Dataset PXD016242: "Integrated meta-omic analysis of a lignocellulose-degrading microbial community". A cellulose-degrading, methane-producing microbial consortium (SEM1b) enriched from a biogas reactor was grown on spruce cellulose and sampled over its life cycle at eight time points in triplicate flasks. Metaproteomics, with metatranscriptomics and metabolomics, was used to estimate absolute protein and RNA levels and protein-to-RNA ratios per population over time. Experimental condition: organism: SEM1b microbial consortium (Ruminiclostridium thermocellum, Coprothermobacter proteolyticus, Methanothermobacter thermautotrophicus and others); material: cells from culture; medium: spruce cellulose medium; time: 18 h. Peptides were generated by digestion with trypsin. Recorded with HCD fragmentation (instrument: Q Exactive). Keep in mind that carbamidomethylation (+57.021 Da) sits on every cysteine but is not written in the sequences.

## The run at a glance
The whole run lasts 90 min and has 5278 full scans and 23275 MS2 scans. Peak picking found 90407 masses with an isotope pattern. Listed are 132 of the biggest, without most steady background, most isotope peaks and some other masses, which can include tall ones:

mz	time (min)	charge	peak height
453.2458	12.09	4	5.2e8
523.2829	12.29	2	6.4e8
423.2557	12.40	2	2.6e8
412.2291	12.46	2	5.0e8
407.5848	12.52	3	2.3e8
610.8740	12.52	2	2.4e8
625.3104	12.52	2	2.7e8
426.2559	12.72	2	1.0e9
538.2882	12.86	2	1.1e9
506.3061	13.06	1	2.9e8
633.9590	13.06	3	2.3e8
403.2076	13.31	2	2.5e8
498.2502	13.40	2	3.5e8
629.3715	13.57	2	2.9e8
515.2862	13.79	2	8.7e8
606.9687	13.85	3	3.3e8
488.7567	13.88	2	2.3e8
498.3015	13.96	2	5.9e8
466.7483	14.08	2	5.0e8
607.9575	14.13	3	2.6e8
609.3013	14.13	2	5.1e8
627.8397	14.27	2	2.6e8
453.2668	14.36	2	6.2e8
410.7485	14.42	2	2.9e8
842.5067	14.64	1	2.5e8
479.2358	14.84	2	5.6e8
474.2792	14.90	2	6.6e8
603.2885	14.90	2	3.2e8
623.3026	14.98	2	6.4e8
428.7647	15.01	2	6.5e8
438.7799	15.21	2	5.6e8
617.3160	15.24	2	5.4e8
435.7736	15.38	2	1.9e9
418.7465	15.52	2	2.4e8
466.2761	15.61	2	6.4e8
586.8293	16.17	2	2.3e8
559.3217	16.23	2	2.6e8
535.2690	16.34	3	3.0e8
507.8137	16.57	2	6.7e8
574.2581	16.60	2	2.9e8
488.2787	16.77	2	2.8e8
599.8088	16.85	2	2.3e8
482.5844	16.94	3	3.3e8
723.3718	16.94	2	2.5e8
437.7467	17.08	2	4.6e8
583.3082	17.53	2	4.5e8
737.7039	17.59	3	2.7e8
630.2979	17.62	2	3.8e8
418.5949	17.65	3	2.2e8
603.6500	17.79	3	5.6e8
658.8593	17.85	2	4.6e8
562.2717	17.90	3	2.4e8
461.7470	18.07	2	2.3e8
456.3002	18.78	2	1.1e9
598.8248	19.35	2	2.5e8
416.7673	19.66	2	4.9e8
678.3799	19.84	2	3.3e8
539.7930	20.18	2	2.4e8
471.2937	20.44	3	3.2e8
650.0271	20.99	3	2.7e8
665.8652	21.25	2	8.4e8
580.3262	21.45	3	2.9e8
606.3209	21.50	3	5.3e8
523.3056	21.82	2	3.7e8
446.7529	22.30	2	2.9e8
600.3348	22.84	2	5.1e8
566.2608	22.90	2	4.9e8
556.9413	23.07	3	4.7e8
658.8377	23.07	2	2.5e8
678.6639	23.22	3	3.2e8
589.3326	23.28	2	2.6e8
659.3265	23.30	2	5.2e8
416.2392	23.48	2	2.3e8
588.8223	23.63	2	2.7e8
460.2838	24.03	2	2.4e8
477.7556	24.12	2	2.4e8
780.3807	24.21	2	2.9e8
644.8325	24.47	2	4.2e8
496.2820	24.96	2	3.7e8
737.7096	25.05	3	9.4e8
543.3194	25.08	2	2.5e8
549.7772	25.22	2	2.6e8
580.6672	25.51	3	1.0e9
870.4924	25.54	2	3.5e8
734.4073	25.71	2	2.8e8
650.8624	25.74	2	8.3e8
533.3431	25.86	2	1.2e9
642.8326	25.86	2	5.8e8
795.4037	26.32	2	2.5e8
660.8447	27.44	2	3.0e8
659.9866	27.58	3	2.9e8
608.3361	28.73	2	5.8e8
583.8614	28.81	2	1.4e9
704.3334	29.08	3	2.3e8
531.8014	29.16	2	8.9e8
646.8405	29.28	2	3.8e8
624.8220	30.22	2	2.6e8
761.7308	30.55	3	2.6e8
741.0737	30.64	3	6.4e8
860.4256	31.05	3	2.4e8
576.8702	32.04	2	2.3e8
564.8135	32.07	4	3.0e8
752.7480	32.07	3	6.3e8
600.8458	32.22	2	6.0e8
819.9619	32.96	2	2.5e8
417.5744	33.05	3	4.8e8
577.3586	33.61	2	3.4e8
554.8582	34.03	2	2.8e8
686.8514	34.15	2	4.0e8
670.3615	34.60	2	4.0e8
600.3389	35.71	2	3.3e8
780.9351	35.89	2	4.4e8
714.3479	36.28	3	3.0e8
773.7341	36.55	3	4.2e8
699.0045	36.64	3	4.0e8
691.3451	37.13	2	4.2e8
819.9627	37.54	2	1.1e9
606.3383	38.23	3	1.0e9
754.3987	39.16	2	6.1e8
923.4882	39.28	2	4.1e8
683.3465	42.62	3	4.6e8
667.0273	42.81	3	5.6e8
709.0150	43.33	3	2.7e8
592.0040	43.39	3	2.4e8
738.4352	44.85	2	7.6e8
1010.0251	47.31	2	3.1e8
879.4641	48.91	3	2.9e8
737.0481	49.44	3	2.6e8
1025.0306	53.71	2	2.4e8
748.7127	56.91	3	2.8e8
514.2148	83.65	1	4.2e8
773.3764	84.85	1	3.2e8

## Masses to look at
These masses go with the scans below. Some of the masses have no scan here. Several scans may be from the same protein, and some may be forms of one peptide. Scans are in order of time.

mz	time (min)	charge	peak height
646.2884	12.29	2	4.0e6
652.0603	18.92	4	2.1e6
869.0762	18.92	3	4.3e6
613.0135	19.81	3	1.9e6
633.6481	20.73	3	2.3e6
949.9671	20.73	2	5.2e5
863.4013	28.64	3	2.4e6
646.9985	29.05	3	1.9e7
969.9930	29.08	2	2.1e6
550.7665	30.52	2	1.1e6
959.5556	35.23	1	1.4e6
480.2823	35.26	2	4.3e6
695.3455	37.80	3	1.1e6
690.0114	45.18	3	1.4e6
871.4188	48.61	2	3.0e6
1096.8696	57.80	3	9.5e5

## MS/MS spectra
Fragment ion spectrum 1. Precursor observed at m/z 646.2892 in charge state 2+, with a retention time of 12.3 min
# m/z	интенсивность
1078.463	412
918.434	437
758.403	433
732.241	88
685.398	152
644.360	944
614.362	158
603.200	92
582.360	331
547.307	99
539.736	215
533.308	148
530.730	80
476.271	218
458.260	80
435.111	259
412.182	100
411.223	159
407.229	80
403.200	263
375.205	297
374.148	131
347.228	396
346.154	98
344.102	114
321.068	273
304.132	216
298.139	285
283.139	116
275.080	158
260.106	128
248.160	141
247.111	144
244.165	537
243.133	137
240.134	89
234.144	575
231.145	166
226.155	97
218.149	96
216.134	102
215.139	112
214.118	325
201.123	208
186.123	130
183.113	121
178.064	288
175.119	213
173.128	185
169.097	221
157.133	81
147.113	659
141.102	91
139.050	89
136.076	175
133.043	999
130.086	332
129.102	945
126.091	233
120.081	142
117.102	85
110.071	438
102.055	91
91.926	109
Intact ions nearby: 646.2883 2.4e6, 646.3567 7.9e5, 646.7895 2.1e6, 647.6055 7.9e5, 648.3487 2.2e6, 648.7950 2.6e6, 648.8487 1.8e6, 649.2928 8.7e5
What each peak is: no assignments
Plausible peptides: unassigned

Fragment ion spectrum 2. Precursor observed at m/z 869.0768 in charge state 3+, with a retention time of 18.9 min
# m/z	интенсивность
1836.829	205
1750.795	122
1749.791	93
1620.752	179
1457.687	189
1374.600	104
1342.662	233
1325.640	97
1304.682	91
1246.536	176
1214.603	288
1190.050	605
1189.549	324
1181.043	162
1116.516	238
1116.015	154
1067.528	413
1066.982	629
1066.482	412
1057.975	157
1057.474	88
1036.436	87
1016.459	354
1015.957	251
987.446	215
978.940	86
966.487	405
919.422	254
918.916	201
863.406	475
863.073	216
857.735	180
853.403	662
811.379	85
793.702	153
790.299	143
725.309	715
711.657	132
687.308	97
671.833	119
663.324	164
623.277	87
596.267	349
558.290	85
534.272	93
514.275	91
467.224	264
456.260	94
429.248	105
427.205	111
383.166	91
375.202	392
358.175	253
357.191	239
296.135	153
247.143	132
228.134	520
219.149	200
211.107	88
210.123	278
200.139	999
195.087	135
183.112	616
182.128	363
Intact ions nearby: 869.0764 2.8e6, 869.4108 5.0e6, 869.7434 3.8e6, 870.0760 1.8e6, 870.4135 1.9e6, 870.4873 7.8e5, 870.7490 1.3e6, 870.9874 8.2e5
What each peak is: 467.224 [y3 +YER], 596.267 [y4 +E], 725.309 [y5 +E], 853.403 [y6 +K], 427.205 [y6^2], 966.487 [y7 +L], 1067.528 [y8 +T], 534.272 [y8^2], 1214.603 [y9 +F], 1342.662 [y10 +Q], 671.833 [y10^2], 1457.687 [y11 +D], 1620.752 [y12 +Y], 1749.791 [y13 +E], 1836.829 [y14 +S], 918.916 [y14^2], 987.446 [y15^2 +H], 1015.957 [y16^2 +G], 1066.482 [y17^2 +T], 1116.015 [y18^2 +V], 1189.549 [y19^2 +F], 228.134 [b2 +QV], 375.202 [b3 +F], 1325.640 [y10-17], 663.324 [y10-17^2], 978.940 [y15-17^2], 1057.474 [y17-18^2], 1057.975 [y17-17^2], 1181.043 [y19-17^2], 210.123 [b2-18], 211.107 [b2-17], 357.191 [b3-18], 358.175 [b3-17], 456.260 [b4-18], 558.290 [b5-17], 1246.536 [b11-17], 623.277 [b11-18^2], 1374.600 [b12-17], 687.308 [b12-18^2], 200.139 [a2], 863.073 [prec-18^3], 863.406 [prec-17^3], 195.087 [GH internal], 219.149 [VF-28 internal], 247.143 [VF internal], 296.135 [TGH internal], 383.166 [TGHS internal], 919.422 [y14^2 iso1], 1016.459 [y16^2 iso1], 1066.982 [y17^2 iso1], 1116.516 [y18^2 iso1], 1190.050 [y19^2 iso1], 1750.795 [y13 iso1]
Plausible peptides: {"QVFVTGHSEYDQFTLKEEYER": "99%"}
From: Homoserine O-acetyltransferase (metAA, A3DGI7, Acetivibrio thermocellus)

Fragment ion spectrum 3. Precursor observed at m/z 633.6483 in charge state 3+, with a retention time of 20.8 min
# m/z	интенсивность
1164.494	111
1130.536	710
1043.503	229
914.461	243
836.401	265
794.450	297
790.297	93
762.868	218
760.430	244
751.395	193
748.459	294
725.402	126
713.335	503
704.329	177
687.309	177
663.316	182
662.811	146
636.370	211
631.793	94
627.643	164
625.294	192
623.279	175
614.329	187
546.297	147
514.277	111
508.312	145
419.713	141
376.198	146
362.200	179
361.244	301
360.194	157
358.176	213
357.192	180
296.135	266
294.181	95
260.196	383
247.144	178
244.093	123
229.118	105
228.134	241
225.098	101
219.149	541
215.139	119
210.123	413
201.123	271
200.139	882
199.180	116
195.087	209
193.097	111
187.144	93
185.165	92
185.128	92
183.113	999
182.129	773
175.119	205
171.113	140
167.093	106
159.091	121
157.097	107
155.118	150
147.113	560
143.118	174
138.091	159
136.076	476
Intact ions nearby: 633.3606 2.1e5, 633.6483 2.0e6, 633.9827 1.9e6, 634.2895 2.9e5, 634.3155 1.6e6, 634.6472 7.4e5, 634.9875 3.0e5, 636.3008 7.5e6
Compared with scan 2, this peptide measures about 706.29 Da lighter. The peaks in common include scan 2's b2. Shifted by that mass: scan 2's y6 to 147.113 (y1 here), y7 to 260.196 (y2 here), y8 to 361.244 (y3 here), y9 to 508.312 (y4 here), y10 to 636.370 (y5 here).
What each peak is: 147.113 [y1 +K], 260.196 [y2 +L], 361.244 [y3 +T], 508.312 [y4 +F], 636.370 [y5 +Q], 751.395 [y6 +D], 376.198 [y6^2], 914.461 [y7 +Y], 1043.503 [y8 +E], 1130.536 [y9 +S], 662.811 [y11^2 +GH], 713.335 [y12^2 +T], 762.868 [y13^2 +V], 836.401 [y14^2 +F], 228.134 [b2 +QV], 625.294 [y10-18^2], 704.329 [y12-18^2], 210.123 [b2-18], 357.192 [b3-18], 358.176 [b3-17], 614.329 [b6-18], 419.713 [b8-18^2], 623.279 [b11-18^2], 687.309 [b12-18^2], 200.139 [a2], 627.643 [prec-18^3], 167.093 [GH-28 internal], 183.113 [VT-18 internal], 187.144 [TL-28 internal], 195.087 [GH internal], 201.123 [VT internal], 215.139 [TL internal], 219.149 [VF-28 internal], 225.098 [HS internal], 244.093 [DQ internal], 247.144 [VF internal], 296.135 [TGH internal], 136.076 [Y immonium], 663.316 [y11^2 iso1]
Plausible peptides: {"QVFVTGHSEYDQFTLK": "99%"}
From: Homoserine O-acetyltransferase (metAA, A3DGI7, Acetivibrio thermocellus)

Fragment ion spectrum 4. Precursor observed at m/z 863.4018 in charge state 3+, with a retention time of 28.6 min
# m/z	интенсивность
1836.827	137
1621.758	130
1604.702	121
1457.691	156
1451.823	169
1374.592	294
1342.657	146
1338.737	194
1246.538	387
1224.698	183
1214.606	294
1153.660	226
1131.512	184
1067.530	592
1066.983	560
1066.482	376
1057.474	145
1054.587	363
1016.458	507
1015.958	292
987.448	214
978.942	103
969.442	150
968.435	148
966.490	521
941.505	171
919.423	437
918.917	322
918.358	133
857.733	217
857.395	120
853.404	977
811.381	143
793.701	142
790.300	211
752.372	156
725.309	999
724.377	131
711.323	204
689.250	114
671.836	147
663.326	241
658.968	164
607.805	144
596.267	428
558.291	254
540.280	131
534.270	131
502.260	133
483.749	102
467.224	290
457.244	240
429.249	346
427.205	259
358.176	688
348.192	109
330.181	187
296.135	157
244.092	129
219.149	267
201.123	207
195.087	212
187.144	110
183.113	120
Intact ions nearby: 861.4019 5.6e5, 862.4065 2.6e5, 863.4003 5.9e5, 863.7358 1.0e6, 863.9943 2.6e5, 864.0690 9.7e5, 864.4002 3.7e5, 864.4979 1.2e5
Against scan 2, the neutral mass is about 17.03 Da lighter. Shared peaks include that scan's y10, y10^2, y11, y14, y14^2, y15^2, y16^2 and y17^2. Moved by the same mass: that scan's b3 to 358.176.
What each peak is: 467.224 [y3 +YER], 596.267 [y4 +E], 725.309 [y5 +E], 853.404 [y6 +K], 427.205 [y6^2], 966.490 [y7 +L], 483.749 [y7^2], 1067.530 [y8 +T], 534.270 [y8^2], 1214.606 [y9 +F], 607.805 [y9^2], 1342.657 [y10 +Q], 671.836 [y10^2], 1457.691 [y11 +D], 1836.827 [y14 +SEY], 918.917 [y14^2], 987.448 [y15^2 +H], 1015.958 [y16^2 +G], 1066.482 [y17^2 +T], 358.176 [b3 +(pyro)-QVF], 457.244 [b4 +V], 558.291 [b5 +T], 752.372 [b7 +GH], 1131.512 [b10 +SEY], 1246.538 [b11 +D], 1374.592 [b12 +Q], 663.326 [y10-17^2], 978.942 [y15-17^2], 1057.474 [y17-18^2], 540.280 [b5-18], 1604.702 [b14-18], 183.113 [a2], 330.181 [a3], 429.249 [a4], 724.377 [a7], 857.395 [prec-18^3], 857.733 [prec-17^3], 195.087 [GH internal], 201.123 [VT internal], 244.092 [DQ internal], 296.135 [TGH internal], 348.192 [FVT internal], 919.423 [y14^2 iso1], 1016.458 [y16^2 iso1], 1066.983 [y17^2 iso1]
Plausible peptides: {"(pyro)-QVFVTGHSEYDQFTLKEEYER": "99%"}
From: Homoserine O-acetyltransferase (metAA, A3DGI7, Acetivibrio thermocellus)

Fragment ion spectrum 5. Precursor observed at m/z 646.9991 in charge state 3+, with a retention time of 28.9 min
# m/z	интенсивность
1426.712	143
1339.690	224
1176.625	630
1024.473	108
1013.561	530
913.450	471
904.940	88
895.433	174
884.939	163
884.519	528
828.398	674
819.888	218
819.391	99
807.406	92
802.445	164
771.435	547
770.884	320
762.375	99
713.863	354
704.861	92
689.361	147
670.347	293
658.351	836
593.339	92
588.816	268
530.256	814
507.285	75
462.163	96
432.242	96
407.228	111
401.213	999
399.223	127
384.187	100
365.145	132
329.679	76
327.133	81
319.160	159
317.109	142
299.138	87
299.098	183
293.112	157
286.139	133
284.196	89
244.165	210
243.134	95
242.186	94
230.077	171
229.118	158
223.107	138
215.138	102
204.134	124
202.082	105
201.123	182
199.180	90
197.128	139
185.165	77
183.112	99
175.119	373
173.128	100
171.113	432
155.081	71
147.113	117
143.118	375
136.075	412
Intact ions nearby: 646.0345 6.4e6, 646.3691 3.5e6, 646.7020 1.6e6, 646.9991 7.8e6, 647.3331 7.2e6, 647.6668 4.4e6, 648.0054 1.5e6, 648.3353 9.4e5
What each peak is: 175.119 [y1 +R], 401.213 [y3 +PE], 530.256 [y4 +E], 658.351 [y5 +K], 329.679 [y5^2], 771.435 [y6 +L], 884.519 [y7 +L], 1013.561 [y8 +E], 507.285 [y8^2], 1176.625 [y9 +Y], 588.816 [y9^2], 171.113 [b2 +LG], 284.196 [b3 +L], 384.187 [y3-17], 819.391 [y13-17^2], 143.118 [a2], 215.138 [LE-28 internal], 242.186 [LK internal], 243.134 [LE internal], 293.112 [YE internal], 136.075 [Y immonium], 819.888 [y13-17^2 iso1]
Plausible peptides: {"LGLEDSFYELLKEPER via the M+1 peak": "99%"}
From: Glutamate dehydrogenase (gluD, F4LUC0, Tepidanaerobacter acetatoxydans)

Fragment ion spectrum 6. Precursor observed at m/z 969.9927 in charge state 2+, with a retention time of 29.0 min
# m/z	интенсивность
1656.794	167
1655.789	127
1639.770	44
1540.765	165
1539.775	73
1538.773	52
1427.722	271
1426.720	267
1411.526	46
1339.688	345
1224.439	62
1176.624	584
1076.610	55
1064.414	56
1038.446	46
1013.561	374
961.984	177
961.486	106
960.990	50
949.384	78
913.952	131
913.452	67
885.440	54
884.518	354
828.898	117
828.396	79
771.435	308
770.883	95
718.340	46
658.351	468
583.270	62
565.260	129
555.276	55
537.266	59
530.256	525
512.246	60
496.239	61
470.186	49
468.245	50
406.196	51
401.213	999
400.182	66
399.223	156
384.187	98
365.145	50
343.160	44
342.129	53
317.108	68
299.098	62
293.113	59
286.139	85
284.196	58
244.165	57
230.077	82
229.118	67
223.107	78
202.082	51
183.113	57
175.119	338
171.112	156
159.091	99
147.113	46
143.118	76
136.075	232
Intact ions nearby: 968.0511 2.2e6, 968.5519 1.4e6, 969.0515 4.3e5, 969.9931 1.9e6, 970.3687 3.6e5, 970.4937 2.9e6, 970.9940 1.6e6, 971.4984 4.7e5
What each peak is: 175.119 [y1 +R], 401.213 [y3 +PE], 530.256 [y4 +E], 658.351 [y5 +K], 771.435 [y6 +L], 884.518 [y7 +L], 1013.561 [y8 +E], 1176.624 [y9 +Y], 171.112 [b2 +LG], 284.196 [b3 +L], 384.187 [y3-17], 512.246 [y4-18], 143.118 [a2], 960.990 [prec-17^2], 293.113 [YE internal], 406.196 [YEL internal], 136.075 [Y immonium], 961.486 [prec-17^2 iso1], 961.984 [prec-17^2 iso2]
Plausible peptides: {"LGLEDSFYELLKEPER via the M+1 peak": "95%", "LGLDESFYELLKEPER via the M+1 peak": "5%"}
The peaks leave doubt about the order of one residue pair.
From: Glutamate dehydrogenase (gluD, F4LUC0, Tepidanaerobacter acetatoxydans)

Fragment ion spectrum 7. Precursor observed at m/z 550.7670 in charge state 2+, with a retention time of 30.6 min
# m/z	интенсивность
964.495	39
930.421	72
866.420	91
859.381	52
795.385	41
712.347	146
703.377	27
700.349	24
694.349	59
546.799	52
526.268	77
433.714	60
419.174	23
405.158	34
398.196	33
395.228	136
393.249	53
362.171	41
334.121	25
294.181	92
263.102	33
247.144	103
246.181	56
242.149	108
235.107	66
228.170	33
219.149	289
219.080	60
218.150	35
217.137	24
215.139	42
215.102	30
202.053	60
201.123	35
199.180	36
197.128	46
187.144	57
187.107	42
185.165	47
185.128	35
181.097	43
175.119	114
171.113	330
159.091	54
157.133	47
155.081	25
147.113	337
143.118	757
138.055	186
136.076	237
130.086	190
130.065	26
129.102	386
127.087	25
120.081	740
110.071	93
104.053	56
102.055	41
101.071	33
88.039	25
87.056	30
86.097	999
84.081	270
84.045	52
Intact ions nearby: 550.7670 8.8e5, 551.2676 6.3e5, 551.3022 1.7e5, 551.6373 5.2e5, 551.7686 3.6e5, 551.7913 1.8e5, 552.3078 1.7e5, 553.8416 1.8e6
What each peak is: 147.113 [y1 +K], 294.181 [y2 +F], 395.228 [y3 +T], 526.268 [y4 +M], 712.347 [y5 +W], 930.421 [y7 +SM], 171.113 [b2 +GL], 129.102 [y1-18], 130.086 [y1-17], 143.118 [a2], 201.123 [LS internal], 219.080 [SM internal], 405.158 [SMW internal], 419.174 [WMT internal], 84.081 [K-17 immonium], 86.097 [L/I immonium], 104.053 [M immonium], 120.081 [F immonium], 159.091 [W immonium]
Plausible peptides: {"GLSMWMTFK": "99%"}
From: Glutamate dehydrogenase (gluD, F4LUC0, Tepidanaerobacter acetatoxydans)

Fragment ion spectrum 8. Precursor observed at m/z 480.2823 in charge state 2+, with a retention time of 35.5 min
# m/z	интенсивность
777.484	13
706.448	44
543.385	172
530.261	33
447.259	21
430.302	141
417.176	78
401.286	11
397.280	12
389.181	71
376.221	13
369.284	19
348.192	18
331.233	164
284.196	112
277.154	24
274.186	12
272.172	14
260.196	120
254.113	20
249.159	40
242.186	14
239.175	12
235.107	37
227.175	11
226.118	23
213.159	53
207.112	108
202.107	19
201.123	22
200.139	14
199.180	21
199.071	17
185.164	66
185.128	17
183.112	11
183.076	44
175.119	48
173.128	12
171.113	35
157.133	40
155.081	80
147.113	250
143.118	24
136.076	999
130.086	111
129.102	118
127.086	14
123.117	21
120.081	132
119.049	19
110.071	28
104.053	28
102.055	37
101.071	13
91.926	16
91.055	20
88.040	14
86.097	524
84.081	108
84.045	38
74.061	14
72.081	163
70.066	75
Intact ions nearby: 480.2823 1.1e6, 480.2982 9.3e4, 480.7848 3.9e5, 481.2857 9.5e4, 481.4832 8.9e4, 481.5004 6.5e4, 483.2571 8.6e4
What each peak is: 147.113 [y1 +K], 260.196 [y2 +I], 331.233 [y3 +A], 430.302 [y4 +V], 543.385 [y5 +L], 706.448 [y6 +Y], 777.484 [y7 +A], 183.076 [b2 +(pyro)-QA], 254.113 [b3 +A], 417.176 [b4 +Y], 530.261 [b5 +L], 129.102 [y1-18], 130.086 [y1-17], 242.186 [y2-18], 84.045 [a1], 155.081 [a2], 226.118 [a3], 389.181 [a4], 143.118 [VA-28 internal], 157.133 [AI-28 internal], 171.113 [VA internal], 185.128 [AI internal], 185.164 [LV-28 internal], 207.112 [AY-28 internal], 213.159 [LV internal], 235.107 [AY internal], 249.159 [YL-28 internal], 277.154 [YL internal], 284.196 [LVA internal], 348.192 [AYL internal], 376.221 [YLV internal], 397.280 [LVAI internal], 447.259 [AYLV internal], 72.081 [V immonium], 84.081 [K-17 immonium], 86.097 [L/I immonium], 101.071 [Q immonium], 136.076 [Y immonium]
Plausible peptides: {"(pyro)-QAAYLVAIK": "99%"}
From: Glutamate dehydrogenase (gluD, F4LUC0, Tepidanaerobacter acetatoxydans)

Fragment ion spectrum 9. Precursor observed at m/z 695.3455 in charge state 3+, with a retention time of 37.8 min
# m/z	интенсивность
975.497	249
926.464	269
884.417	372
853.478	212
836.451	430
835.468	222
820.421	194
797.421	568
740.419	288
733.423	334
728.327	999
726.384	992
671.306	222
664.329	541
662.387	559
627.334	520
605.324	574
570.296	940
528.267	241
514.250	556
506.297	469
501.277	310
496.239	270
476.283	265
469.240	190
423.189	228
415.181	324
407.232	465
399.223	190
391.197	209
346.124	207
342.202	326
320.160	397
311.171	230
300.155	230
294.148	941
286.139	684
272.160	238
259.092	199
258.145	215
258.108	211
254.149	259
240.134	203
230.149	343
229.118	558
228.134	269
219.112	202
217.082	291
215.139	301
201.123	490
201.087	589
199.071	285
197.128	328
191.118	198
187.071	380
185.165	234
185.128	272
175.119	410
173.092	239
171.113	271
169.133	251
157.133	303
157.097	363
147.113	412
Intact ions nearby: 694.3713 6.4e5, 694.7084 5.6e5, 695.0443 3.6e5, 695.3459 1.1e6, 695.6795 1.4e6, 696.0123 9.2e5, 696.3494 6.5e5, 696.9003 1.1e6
What each peak is: 147.113 [y1 +K], 294.148 [y2 +M(ox)], 407.232 [y3 +I], 570.296 [y4 +Y], 726.384 [y6 +GV], 797.421 [y7 +A], 926.464 [y8 +E], 157.097 [b2 +VG], 286.139 [b3 +E], 399.223 [b4 +I], 514.250 [b5 +D], 627.334 [b6 +I], 740.419 [b7 +L], 230.149 [y2-64], 506.297 [y4-64], 662.387 [y6-64], 733.423 [y7-64], 496.239 [b5-18], 258.145 [a3], 228.134 [AGV internal], 258.108 [EAG internal], 300.155 [GEI internal], 320.160 [GVY internal], 342.202 [IDI internal], 346.124 [SEE internal], 391.197 [AGVY internal], 415.181 [GEID internal]
Plausible peptides: {"VGEIDILSDSEEAGVYIM(ox)K": "90%"}
From: Homoserine O-acetyltransferase (metAA, A3DGI7, Acetivibrio thermocellus)

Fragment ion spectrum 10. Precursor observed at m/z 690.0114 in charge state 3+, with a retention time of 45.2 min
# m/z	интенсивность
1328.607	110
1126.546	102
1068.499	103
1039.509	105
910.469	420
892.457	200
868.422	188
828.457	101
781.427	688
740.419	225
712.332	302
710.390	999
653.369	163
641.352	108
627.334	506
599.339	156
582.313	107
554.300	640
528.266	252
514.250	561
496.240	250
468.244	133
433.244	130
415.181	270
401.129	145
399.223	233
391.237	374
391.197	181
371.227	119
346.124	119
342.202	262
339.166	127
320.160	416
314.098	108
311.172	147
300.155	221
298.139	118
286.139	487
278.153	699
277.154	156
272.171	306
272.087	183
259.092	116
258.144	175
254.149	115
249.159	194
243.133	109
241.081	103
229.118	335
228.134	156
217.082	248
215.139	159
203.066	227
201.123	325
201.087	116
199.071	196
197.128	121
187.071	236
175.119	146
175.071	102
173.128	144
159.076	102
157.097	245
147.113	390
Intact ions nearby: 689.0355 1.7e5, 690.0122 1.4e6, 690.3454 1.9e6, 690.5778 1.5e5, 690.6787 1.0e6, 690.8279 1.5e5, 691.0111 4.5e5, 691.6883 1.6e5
Relative to scan 9, this peptide measures about 16.00 Da lighter. Shared peaks include scan 9's b2, b3, b4, b5, b6, b7 and y1. Moved by the same mass: that scan's y2 to 278.153, y3 to 391.237, y4 to 554.300, y6 to 710.390, y7 to 781.427.
What each peak is: 147.113 [y1 +K], 278.153 [y2 +M], 391.237 [y3 +I], 554.300 [y4 +Y], 653.369 [y5 +V], 710.390 [y6 +G], 781.427 [y7 +A], 910.469 [y8 +E], 1039.509 [y9 +E], 1126.546 [y10 +S], 1328.607 [y12 +SD], 157.097 [b2 +VG], 286.139 [b3 +E], 399.223 [b4 +I], 514.250 [b5 +D], 627.334 [b6 +I], 740.419 [b7 +L], 892.457 [y8-18], 496.240 [b5-18], 258.144 [a3], 371.227 [a4], 599.339 [a6], 159.076 [GE-28 internal], 173.128 [LS-28 internal], 175.071 [SD-28 internal], 187.071 [GE internal], 199.071 [SE-18 internal], 201.087 [EA internal], 201.123 [LS internal], 203.066 [SD internal], 215.139 [EI-28 internal], 217.082 [SE internal], 228.134 [AGV internal], 229.118 [ID internal], 241.081 [EE-18 internal], 243.133 [EI internal], 249.159 [YI-28 internal], 259.092 [EE internal], 277.154 [YI internal], 300.155 [GEI internal], 320.160 [GVY internal], 342.202 [IDI internal], 346.124 [SEE internal], 391.197 [AGVY internal], 415.181 [GEID internal], 433.244 [GVYI internal]
Plausible peptides: {"VGEIDILSDSEEAGVYIMK": "99%"}
From: Homoserine O-acetyltransferase (metAA, A3DGI7, Acetivibrio thermocellus)

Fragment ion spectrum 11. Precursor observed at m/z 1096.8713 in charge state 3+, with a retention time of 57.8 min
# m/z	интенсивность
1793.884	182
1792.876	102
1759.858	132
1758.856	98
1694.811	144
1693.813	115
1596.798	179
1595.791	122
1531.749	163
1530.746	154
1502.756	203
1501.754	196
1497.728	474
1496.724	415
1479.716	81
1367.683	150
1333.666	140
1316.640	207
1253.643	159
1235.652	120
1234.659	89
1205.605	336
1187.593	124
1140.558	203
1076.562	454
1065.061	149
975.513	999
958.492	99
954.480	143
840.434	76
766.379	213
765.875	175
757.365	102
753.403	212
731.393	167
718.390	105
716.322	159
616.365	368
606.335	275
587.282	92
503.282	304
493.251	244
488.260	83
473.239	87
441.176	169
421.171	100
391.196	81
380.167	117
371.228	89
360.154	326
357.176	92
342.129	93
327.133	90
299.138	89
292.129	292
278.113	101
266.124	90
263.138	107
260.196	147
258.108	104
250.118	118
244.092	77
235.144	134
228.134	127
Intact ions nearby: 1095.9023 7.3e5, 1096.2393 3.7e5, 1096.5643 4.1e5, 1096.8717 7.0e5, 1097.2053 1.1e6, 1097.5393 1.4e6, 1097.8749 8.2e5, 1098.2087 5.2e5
What each peak is: 260.196 [y2 +LK], 503.282 [y4 +NE], 616.365 [y5 +L], 731.393 [y6 +D], 975.513 [y8 +PF], 488.260 [y8^2], 1076.562 [y9 +T], 1205.605 [y10 +E], 1333.666 [y11 +Q], 1496.724 [y12 +Y], 1595.791 [y13 +V], 1758.856 [y14 +Y], 266.124 [b3 +GHA], 380.167 [b4 +N], 493.251 [b5 +L], 606.335 [b6 +L], 753.403 [b7 +F], 840.434 [b8 +S], 954.480 [b9 +N], 1140.558 [b10 +W], 1253.643 [b11 +L], 1367.683 [b12 +N], 1530.746 [b13 +Y], 765.875 [b13^2], 1693.813 [b14 +Y], 1792.876 [b15 +V], 371.228 [y3-18], 958.492 [y8-17], 1187.593 [y10-18], 1316.640 [y11-17], 757.365 [b13-17^2], 1502.756 [a13], 228.134 [NL internal], 235.144 [YV-28 internal], 244.092 [NE internal], 250.118 [NY-28 internal], 258.108 [QE internal], 263.138 [YV internal], 278.113 [NY internal], 292.129 [YQ internal], 299.138 [YY-28 internal], 327.133 [YY internal], 357.176 [LNE internal], 360.154 [PFD internal], 391.196 [LNY internal], 421.171 [YQE internal], 441.176 [NYY internal], 473.239 [PFDL internal], 587.282 [PFDLN internal], 716.322 [PFDLNE internal], 766.379 [b13^2 iso1], 1497.728 [y12 iso1], 1531.749 [b13 iso1], 1596.798 [y13 iso1], 1694.811 [b14 iso1], 1759.858 [y14 iso1], 1793.884 [b15 iso1]
Plausible peptides: {"GHANLLFSNWLNYYVYQETPFDLNELK": "99%"}
From: Homoserine O-acetyltransferase (metAA, A3DGI7, Acetivibrio thermocellus)

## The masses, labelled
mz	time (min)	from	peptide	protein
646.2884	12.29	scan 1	no label	-
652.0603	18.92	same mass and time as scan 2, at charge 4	QVFVTGHSEYDQFTLKEEYER	metAA
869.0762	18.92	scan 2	QVFVTGHSEYDQFTLKEEYER	metAA
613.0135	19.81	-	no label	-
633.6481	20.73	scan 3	QVFVTGHSEYDQFTLK	metAA
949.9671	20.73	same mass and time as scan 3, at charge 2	QVFVTGHSEYDQFTLK	metAA
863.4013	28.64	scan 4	(pyro)-QVFVTGHSEYDQFTLKEEYER	metAA
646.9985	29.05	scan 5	LGLEDSFYELLKEPER via the M+1 peak	gluD
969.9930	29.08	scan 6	LGLEDSFYELLKEPER via the M+1 peak	gluD
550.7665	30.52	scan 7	GLSMWMTFK	gluD
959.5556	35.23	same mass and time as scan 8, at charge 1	(pyro)-QAAYLVAIK	gluD
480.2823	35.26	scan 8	(pyro)-QAAYLVAIK	gluD
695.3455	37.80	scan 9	VGEIDILSDSEEAGVYIM(ox)K	metAA
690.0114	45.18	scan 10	VGEIDILSDSEEAGVYIMK	metAA
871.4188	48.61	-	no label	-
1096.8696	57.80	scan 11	GHANLLFSNWLNYYVYQETPFDLNELK	metAA

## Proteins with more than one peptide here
- Scans 2, 3, 4, 9, 10 and 11: 4 peptides of Homoserine O-acetyltransferase (metAA, A3DGI7, Acetivibrio thermocellus). These scans cover residues 205-223, 229-249 and 279-305 of its 305 residues.
- Scans 5, 6, 7 and 8: 3 peptides of Glutamate dehydrogenase (gluD, F4LUC0, Tepidanaerobacter acetatoxydans). These scans cover residues 22-37, 86-94 and 401-409 of its 421 residues.